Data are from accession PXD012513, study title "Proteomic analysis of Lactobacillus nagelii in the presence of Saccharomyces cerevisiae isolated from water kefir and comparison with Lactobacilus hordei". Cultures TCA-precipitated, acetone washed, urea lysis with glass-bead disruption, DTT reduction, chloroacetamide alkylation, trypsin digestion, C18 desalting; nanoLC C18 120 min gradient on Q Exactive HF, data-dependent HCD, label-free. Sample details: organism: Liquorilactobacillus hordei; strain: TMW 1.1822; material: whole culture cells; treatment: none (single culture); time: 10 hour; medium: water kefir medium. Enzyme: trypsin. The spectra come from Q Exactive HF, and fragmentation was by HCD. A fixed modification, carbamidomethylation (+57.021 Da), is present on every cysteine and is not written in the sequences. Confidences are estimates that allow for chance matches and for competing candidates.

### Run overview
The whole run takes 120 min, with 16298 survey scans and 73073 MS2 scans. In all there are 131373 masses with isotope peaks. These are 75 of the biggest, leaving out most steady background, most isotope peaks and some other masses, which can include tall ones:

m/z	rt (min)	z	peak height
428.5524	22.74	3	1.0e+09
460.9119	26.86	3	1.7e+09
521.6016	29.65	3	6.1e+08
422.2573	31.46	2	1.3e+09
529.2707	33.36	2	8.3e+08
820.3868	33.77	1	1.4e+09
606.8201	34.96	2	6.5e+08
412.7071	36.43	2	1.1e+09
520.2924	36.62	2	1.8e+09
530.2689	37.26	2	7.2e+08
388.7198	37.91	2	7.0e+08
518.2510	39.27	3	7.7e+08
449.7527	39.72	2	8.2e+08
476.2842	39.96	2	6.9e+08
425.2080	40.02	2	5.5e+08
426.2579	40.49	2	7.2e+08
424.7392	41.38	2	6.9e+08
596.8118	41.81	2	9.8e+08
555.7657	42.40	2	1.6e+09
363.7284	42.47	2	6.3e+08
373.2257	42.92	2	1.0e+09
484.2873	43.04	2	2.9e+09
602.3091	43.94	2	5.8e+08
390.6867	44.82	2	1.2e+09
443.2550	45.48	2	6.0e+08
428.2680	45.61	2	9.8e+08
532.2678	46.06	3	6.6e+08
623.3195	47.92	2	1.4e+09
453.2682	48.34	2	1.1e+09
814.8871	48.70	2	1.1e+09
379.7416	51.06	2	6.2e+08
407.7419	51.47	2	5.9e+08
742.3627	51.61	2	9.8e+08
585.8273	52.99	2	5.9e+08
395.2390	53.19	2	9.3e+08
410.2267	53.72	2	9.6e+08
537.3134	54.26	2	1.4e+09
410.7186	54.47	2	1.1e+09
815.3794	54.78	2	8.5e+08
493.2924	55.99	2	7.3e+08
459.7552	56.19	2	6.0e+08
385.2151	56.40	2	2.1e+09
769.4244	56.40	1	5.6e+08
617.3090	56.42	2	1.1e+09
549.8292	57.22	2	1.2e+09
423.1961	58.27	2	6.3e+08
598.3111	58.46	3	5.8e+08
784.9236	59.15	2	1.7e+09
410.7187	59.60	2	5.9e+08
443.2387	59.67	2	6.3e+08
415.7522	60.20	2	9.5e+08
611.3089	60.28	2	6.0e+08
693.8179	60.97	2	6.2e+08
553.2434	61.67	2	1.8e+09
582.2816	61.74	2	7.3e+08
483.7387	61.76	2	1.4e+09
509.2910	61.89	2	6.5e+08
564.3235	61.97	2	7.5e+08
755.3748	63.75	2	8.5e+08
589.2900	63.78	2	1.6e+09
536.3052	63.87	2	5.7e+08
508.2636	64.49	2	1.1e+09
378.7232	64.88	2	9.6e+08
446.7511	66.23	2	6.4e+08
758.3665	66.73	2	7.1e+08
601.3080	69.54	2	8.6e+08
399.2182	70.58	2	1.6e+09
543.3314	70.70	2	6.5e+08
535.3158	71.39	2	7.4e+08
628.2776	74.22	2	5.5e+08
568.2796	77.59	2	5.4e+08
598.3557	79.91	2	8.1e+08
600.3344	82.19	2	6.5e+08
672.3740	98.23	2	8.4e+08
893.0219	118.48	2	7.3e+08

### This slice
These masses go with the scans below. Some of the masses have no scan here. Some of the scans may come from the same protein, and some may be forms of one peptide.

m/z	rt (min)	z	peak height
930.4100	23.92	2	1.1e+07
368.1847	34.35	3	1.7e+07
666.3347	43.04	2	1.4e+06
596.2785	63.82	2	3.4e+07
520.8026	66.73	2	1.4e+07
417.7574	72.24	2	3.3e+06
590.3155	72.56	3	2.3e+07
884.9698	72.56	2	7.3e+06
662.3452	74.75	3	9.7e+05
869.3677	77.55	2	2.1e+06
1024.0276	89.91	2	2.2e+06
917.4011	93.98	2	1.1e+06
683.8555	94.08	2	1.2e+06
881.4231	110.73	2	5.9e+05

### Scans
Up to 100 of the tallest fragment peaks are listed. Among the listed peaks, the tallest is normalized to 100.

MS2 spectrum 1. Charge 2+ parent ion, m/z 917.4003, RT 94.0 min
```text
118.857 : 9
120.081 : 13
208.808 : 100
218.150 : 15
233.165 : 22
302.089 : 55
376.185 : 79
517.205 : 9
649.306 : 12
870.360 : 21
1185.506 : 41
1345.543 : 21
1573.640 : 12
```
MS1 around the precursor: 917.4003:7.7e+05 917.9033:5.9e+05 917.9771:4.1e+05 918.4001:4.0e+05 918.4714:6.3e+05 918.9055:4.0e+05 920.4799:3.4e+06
Peak identities: 218.150: y2 | 870.360: y7 | 1185.506: y10 | 1345.543: y11 | 1573.640: y13 | 376.185: b3 | 649.306: b5 | 233.165: a2 | 120.081: immonium F
Suggested sequence: LFDLCDTVCCGFQAK - 90%

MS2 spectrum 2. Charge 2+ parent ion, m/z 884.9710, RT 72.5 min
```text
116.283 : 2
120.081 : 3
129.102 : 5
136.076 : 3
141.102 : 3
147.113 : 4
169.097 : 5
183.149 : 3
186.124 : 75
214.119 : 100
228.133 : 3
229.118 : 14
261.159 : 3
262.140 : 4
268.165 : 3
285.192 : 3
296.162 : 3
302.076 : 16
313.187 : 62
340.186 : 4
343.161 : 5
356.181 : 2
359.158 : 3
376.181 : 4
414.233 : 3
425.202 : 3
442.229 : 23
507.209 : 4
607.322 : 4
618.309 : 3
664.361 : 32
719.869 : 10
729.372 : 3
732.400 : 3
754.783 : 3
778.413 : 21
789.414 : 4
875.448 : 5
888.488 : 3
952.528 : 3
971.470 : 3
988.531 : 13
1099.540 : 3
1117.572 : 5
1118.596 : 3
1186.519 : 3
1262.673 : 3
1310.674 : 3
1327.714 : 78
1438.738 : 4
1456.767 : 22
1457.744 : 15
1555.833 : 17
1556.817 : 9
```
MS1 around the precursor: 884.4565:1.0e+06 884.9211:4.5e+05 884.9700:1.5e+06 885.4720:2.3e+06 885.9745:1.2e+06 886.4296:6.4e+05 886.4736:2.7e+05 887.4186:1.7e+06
Peak identities: 147.113: y1 | 262.140: y2 | 376.181: y3 | 618.309: y5 | 875.448: y7 | 988.531: y8 | 1117.572: y9 | 1327.714: y11 | 664.361: y11^2+ | 1456.767: y12 | 1555.833: y13 | 778.413: y13^2+ | 214.119: b2 | 313.187: b3 | 442.229: b4 | 129.102: y1-18 | 359.158: y3-17 | 607.322: y10-17^2+ | 1310.674: y11-17 | 1438.738: y12-18 | 719.869: y12-18^2+ | 296.162: b3-17 | 425.202: b4-17 | 1262.673: b11-18 | 186.124: a2 | 285.192: a3 | 414.233: a4 | 228.133: internal LN | 229.118: internal VE | 340.186: internal EPI | 343.161: internal LND
Suggested sequence: NVVEPIELKEELNDK - 99%

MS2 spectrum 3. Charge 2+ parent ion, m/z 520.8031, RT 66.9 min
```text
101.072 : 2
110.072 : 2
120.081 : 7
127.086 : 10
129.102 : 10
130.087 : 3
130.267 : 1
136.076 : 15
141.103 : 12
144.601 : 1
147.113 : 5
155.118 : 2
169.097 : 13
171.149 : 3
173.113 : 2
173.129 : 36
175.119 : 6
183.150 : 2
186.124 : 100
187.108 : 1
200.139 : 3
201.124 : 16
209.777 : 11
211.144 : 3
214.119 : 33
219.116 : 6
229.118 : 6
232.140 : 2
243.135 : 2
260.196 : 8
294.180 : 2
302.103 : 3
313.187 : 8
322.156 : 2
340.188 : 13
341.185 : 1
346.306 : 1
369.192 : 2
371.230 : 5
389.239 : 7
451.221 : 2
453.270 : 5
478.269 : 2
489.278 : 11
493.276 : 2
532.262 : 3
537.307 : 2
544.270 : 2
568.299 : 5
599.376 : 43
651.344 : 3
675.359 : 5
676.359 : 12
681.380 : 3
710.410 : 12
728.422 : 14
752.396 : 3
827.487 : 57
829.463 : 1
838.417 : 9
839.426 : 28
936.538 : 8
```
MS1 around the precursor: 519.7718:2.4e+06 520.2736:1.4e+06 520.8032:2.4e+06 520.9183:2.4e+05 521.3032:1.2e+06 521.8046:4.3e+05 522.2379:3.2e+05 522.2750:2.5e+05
Against scan 2, the neutral mass is about 728.34 Da lighter. Shared peaks include scan 2's b2, b3 and y1. Moved by the same mass: that scan's y8 to 260.196 (y2 here), y9 to 389.239 (y3 here), y11 to 599.376 (y5 here), y12 to 728.422 (y6 here), y13 to 827.487 (y7 here).
Peak identities: 147.113: y1 | 260.196: y2 | 389.239: y3 | 599.376: y5 | 728.422: y6 | 827.487: y7 | 214.119: b2 | 313.187: b3 | 129.102: y1-18 | 130.087: y1-17 | 371.230: y3-18 | 710.410: y6-18 | 186.124: a2 | 183.150: internal PI-28 | 201.124: internal VE-28 | 211.144: internal PI | 229.118: internal VE | 243.135: internal IE | 340.188: internal EPI | 453.270: internal PIEL
Suggested sequence: NVVEPIELK - 99%

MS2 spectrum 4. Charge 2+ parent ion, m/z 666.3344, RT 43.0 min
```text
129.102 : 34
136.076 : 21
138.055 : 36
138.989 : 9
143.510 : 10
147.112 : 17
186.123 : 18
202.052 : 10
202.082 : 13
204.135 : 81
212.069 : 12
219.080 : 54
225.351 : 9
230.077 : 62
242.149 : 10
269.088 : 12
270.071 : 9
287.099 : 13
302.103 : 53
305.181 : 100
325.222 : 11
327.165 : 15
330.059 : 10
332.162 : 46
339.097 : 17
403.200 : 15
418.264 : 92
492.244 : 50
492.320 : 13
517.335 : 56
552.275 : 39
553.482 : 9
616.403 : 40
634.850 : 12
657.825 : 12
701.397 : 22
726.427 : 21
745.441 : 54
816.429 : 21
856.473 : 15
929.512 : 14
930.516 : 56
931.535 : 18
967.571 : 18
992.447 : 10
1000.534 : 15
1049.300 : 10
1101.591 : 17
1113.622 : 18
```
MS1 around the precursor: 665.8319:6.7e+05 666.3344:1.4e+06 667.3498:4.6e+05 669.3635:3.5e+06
Peak identities: 147.112: y1 | 204.135: y2 | 305.181: y3 | 418.264: y4 | 517.335: y5 | 616.403: y6 | 745.441: y7 | 930.516: y9 | 1101.591: y11 | 230.077: b2 | 287.099: b3 | 129.102: y1-18 | 186.123: y2-18 | 856.473: y8-17 | 212.069: b2-18 | 269.088: b3-18 | 270.071: b3-17 | 202.082: a2
Suggested sequence: DNGNGQEVVLTGK at M+1 - 99%

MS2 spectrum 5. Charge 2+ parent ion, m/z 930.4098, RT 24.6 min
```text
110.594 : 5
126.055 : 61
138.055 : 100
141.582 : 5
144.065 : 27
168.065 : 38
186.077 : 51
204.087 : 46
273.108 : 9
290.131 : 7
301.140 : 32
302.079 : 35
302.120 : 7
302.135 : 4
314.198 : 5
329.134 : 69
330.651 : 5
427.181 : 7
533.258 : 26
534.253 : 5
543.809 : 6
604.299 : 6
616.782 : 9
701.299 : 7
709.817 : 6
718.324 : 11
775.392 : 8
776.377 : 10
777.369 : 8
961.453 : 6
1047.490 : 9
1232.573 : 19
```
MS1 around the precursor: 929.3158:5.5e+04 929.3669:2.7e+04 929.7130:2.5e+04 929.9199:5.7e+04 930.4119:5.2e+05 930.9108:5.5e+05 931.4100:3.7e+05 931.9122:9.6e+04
Peak identities: nothing assigned
Suggested sequence: unassigned

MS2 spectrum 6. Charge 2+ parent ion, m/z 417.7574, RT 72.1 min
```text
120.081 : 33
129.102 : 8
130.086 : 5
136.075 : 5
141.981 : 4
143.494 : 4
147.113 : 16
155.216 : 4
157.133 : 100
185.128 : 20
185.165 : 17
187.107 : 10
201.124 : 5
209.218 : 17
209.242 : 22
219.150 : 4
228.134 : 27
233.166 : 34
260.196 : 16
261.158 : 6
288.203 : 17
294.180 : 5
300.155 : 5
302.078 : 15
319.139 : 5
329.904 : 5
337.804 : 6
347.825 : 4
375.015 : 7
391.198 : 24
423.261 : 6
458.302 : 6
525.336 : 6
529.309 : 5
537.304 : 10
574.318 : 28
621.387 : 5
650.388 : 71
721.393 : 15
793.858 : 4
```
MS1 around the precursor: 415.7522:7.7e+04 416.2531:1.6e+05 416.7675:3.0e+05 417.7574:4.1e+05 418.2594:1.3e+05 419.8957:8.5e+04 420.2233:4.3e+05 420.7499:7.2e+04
Peak identities: 147.113: y1 | 260.196: y2 | 423.261: y3 | 537.304: y4 | 650.388: y5 | 185.128: b2 | 129.102: y1-18 | 130.086: y1-17 | 157.133: a2 | 228.134: internal LN | 391.198: internal LNY | 136.075: immonium Y
Suggested sequence: AILNYLK - 99%

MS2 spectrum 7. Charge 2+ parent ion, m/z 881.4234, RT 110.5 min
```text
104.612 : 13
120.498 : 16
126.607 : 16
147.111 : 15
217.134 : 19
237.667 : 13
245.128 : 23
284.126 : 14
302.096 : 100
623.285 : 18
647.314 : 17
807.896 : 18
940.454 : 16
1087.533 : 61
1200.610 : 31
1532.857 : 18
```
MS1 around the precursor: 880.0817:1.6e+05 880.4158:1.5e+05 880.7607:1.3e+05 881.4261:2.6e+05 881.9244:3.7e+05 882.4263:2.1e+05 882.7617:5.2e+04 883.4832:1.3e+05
Peak identities: 147.111: y1 | 940.454: y8 | 1087.533: y9 | 1200.610: y10 | 807.896: y14^2+ | 245.128: b2 | 217.134: a2
Suggested sequence: FPEGMLFEDIATTYK - 90%

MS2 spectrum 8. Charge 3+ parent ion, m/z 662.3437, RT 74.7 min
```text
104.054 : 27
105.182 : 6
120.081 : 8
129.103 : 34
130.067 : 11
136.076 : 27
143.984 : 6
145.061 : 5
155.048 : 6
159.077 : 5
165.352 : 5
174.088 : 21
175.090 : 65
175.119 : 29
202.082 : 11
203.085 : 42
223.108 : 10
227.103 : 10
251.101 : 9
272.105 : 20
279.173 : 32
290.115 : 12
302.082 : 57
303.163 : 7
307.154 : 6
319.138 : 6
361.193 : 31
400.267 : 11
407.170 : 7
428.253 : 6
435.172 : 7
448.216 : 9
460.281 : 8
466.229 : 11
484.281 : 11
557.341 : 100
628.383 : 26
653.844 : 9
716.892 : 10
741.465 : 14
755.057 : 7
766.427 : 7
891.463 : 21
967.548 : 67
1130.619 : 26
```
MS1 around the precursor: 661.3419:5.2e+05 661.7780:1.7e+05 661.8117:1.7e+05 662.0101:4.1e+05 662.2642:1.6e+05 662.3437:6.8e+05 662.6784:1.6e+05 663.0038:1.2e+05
Peak identities: 175.119: y1 | 460.281: y4 | 557.341: y5 | 279.173: y5^2+ | 628.383: y6 | 741.465: y7 | 967.548: y9 | 484.281: y9^2+ | 1130.619: y10 | 716.892: y13^2+ | 766.427: y14^2+ | 891.463: y16^2+ | 203.085: b2 | 290.115: b3 | 272.105: b3-18 | 435.172: b4-18 | 175.090: a2 | 159.077: internal AS | 223.108: internal SY-28 | 227.103: internal PE | 251.101: internal SY | 466.229: internal SSKY | 104.054: immonium M | 136.076: immonium Y
Suggested sequence: MASYVSSKYPELAPATLR at M+1 - 99%

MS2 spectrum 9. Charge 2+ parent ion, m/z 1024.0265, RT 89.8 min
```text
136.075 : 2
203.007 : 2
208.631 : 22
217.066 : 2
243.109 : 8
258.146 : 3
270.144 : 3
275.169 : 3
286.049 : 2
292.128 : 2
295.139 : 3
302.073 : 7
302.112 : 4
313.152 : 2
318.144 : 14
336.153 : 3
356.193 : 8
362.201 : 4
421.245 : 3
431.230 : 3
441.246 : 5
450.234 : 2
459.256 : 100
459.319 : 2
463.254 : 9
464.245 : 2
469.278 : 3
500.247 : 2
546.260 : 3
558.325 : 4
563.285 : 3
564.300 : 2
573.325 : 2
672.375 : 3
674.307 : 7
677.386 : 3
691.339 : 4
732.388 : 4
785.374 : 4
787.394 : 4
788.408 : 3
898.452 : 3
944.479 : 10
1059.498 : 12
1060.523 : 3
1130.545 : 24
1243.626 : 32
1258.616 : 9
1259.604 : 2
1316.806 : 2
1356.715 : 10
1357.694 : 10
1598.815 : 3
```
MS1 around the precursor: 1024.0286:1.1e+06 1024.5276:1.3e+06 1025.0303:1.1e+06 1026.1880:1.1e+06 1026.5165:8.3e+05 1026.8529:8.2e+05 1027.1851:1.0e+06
Peak identities: 275.169: y2 | 362.201: y3 | 459.256: y4 | 558.325: y5 | 672.375: y6 | 944.479: y9 | 1059.498: y10 | 1130.545: y11 | 1243.626: y12 | 1356.715: y13 | 1598.815: y15 | 336.153: b3 | 563.285: b5 | 691.339: b6 | 258.146: y2-17 | 441.246: y4-18 | 898.452: y17-17^2+ | 318.144: b3-18 | 431.230: b4-18 | 546.260: b5-17 | 674.307: b6-17 | 787.394: b7-17 | 1357.694: b13-18 | 243.109: internal NQ | 295.139: internal PSQ-18 | 313.152: internal PSQ | 356.193: internal LNQ | 469.278: internal LNQI
Suggested sequence: FSTLNQILADSNANVPSQK - 99%

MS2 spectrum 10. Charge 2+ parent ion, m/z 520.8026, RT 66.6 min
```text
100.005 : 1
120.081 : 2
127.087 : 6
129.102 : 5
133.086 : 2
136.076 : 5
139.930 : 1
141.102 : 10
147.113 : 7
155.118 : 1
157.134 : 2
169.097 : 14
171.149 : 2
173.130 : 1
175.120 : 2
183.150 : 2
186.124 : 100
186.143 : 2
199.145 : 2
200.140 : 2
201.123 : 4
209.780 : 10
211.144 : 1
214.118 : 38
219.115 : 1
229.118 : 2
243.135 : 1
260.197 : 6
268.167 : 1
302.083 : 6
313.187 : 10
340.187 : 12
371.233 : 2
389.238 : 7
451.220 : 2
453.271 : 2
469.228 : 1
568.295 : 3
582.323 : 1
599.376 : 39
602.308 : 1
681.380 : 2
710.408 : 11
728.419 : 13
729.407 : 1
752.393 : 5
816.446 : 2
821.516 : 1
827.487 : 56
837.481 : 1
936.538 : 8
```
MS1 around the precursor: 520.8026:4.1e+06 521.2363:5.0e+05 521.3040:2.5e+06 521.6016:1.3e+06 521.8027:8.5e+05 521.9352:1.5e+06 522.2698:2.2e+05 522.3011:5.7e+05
The same precursor as scan 3 and at about the same time. The peaks in common include that scan's b2, b3, y1, y2, y3, y5, y6 and y7.
Peak identities: 147.113: y1 | 260.197: y2 | 389.238: y3 | 599.376: y5 | 728.419: y6 | 827.487: y7 | 214.118: b2 | 313.187: b3 | 129.102: y1-18 | 371.233: y3-18 | 710.408: y6-18 | 186.124: a2 | 171.149: internal VV-28 | 183.150: internal PI-28 | 199.145: internal VV | 201.123: internal VE-28 | 211.144: internal PI | 229.118: internal VE | 243.135: internal IE | 340.187: internal EPI | 453.271: internal PIEL | 469.228: internal EPIE
Suggested sequence: NVVEPIELK - 99%

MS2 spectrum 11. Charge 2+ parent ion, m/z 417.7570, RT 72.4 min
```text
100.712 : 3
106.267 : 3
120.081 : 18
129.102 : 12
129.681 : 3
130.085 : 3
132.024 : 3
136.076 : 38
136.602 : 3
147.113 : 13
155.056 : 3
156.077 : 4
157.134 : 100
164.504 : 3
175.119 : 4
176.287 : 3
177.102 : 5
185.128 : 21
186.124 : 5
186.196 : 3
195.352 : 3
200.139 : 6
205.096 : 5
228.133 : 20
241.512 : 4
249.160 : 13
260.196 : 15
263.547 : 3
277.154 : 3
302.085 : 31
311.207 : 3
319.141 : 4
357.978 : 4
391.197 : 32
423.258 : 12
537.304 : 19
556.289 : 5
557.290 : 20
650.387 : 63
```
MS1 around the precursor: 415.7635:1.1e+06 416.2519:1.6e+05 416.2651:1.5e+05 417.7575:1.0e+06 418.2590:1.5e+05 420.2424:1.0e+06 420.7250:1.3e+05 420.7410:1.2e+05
Same precursor as scan 6 and at about the same time. The peaks in common include that scan's b2, y1, y2, y3, y4 and y5.
Peak identities: 147.113: y1 | 260.196: y2 | 423.258: y3 | 537.304: y4 | 650.387: y5 | 185.128: b2 | 129.102: y1-18 | 130.085: y1-17 | 157.134: a2 | 200.139: internal LN-28 | 228.133: internal LN | 249.160: internal YL-28 | 277.154: internal YL | 391.197: internal LNY | 136.076: immonium Y
Suggested sequence: AILNYLK - 99%

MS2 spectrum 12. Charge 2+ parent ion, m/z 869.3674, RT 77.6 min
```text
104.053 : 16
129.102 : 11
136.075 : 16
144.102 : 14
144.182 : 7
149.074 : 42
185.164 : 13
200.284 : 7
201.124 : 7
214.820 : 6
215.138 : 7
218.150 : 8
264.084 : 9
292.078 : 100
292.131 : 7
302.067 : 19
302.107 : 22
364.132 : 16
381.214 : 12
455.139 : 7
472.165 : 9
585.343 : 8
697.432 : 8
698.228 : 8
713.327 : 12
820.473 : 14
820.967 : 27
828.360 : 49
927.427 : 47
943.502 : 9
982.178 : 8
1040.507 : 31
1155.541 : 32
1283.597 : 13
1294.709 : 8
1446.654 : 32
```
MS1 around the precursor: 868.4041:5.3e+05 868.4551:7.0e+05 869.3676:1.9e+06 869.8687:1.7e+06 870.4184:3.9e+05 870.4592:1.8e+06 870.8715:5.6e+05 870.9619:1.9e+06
Peak identities: 218.150: y2 | 381.214: y3 | 713.327: y6 | 828.360: y7 | 927.427: y8 | 1040.507: y9 | 1155.541: y10 | 1283.597: y11 | 1446.654: y12 | 292.078: b2 | 455.139: b3 | 698.228: b5 | 129.102: y1-18 | 201.124: y2-17 | 264.084: a2 | 292.131: internal YQ | 104.053: immonium M | 136.075: immonium Y
Suggested sequence: MCYQDLVDTCAYAK - 99%

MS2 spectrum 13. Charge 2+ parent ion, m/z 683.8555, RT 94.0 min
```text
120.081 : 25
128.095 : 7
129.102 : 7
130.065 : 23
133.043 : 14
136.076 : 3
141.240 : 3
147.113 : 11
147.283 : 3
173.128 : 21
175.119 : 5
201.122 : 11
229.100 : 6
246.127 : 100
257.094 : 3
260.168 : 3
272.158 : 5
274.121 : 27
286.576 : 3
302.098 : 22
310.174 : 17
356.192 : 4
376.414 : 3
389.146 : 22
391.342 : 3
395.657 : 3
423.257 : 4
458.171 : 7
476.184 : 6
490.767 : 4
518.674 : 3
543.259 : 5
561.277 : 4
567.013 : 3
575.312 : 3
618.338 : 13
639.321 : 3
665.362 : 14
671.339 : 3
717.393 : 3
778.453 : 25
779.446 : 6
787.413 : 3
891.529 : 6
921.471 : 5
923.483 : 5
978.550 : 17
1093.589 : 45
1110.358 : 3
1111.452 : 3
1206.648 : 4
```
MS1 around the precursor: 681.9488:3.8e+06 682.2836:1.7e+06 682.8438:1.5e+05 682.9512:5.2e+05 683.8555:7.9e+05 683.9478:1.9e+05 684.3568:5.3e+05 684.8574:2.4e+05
Peak identities: 147.113: y1 | 310.174: y2 | 423.257: y3 | 665.362: y5 | 778.453: y6 | 891.529: y7 | 978.550: y8 | 1093.589: y9 | 274.121: b2 | 389.146: b3 | 476.184: b4 | 129.102: y1-18 | 458.171: b4-18 | 133.043: a1 | 246.127: a2 | 173.128: internal SI-28 | 201.122: internal SI | 356.192: internal INQ | 136.076: immonium Y
Suggested sequence: CLDSIINQIYK - 99%

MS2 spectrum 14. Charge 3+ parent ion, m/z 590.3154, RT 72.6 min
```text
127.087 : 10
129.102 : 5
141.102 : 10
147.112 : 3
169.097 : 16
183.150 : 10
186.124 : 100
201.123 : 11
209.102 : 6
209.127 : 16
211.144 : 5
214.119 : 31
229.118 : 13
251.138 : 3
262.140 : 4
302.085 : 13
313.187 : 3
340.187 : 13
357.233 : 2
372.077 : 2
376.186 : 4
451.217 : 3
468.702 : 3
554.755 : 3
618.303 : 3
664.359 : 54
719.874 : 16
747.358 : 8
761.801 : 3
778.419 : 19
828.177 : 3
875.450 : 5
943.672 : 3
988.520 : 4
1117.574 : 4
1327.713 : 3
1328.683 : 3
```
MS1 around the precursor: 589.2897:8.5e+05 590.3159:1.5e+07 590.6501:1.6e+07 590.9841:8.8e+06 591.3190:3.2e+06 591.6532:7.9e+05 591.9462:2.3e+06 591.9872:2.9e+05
Same neutral mass as scan 2, in a different charge state and at about the same time. Shared peaks include scan 2's y3, y5, y7, y8, y9, y11, y11^2+ and y13^2+.
Peak identities: 147.112: y1 | 262.140: y2 | 376.186: y3 | 618.303: y5 | 747.358: y6 | 875.450: y7 | 988.520: y8 | 1117.574: y9 | 1327.713: y11 | 664.359: y11^2+ | 778.419: y13^2+ | 214.119: b2 | 313.187: b3 | 129.102: y1-18 | 719.874: y12-18^2+ | 186.124: a2 | 183.150: internal PI-28 | 201.123: internal VE-28 | 211.144: internal PI | 229.118: internal VE | 340.187: internal EPI
Suggested sequence: NVVEPIELKEELNDK - 99%

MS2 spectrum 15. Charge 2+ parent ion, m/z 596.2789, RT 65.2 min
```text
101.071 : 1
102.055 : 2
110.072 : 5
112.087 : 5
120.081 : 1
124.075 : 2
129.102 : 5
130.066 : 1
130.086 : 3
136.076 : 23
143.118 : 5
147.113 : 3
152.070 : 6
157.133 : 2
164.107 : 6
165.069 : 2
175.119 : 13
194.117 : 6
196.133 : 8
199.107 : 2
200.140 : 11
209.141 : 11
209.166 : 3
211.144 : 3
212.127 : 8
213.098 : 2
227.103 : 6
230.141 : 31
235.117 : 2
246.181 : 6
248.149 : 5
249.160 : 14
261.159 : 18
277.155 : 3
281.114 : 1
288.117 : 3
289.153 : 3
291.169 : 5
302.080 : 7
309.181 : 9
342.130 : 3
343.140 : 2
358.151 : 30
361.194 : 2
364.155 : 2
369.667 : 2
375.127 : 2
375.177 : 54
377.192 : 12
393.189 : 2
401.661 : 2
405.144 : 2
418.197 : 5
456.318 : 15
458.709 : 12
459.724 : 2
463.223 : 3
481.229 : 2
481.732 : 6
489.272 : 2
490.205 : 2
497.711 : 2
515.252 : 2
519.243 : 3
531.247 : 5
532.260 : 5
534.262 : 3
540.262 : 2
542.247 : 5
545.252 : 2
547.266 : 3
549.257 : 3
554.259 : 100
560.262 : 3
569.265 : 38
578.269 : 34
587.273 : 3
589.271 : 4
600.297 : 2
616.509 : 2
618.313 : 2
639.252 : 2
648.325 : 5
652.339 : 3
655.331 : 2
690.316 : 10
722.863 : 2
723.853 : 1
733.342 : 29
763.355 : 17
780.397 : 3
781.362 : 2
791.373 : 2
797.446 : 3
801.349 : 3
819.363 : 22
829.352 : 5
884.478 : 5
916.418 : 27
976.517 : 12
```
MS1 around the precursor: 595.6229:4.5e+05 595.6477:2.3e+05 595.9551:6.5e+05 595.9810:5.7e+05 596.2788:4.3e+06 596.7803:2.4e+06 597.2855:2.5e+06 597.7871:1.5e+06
Peak identities: nothing assigned
Suggested sequence: unassigned

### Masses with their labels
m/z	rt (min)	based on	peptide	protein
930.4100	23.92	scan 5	no label	-
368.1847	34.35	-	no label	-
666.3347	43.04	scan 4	DNGNGQEVVLTGK at M+1	Glycosyl transferase family 2 (A0A3Q8C9Q7)
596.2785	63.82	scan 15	no label	-
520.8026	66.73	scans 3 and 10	NVVEPIELK	DUF3042 domain-containing protein (A0A3Q8CA05)
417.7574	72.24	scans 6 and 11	AILNYLK	Glycosyl transferase family 2 (A0A3Q8C9Q7)
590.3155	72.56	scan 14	NVVEPIELKEELNDK	DUF3042 domain-containing protein (A0A3Q8CA05)
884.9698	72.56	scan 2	NVVEPIELKEELNDK	DUF3042 domain-containing protein (A0A3Q8CA05)
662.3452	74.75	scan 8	MASYVSSKYPELAPATLR at M+1	Glycosyl transferase family 2 (A0A3Q8C9Q7)
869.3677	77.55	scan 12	MCYQDLVDTCAYAK	Glycosyl transferase family 2 (A0A3Q8C9Q7)
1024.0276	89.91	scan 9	FSTLNQILADSNANVPSQK	Glycosyl transferase family 2 (A0A3Q8C9Q7)
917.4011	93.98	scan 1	LFDLCDTVCCGFQAK	Glycosyl transferase family 2 (A0A3Q8C9Q7)
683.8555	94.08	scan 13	CLDSIINQIYK	Glycosyl transferase family 2 (A0A3Q8C9Q7)
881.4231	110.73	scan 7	FPEGMLFEDIATTYK	Glycosyl transferase family 2 (A0A3Q8C9Q7)

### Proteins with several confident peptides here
- Scans 1, 4, 6, 7, 8, 9, 11, 12 and 13: 8 peptides of Glycosyl transferase family 2 (BSQ49_06790, A0A3Q8C9Q7, Liquorilactobacillus hordei). These scans cover residues 23-33, 135-147, 153-166, 178-207, 236-253, 260-278 and 280-286 of its 336 residues.
- Scans 2, 3, 10 and 14: 2 peptides of DUF3042 domain-containing protein (BSQ49_07705, A0A3Q8CA05, Liquorilactobacillus hordei). These scans cover residues 29-43 of its 58 residues.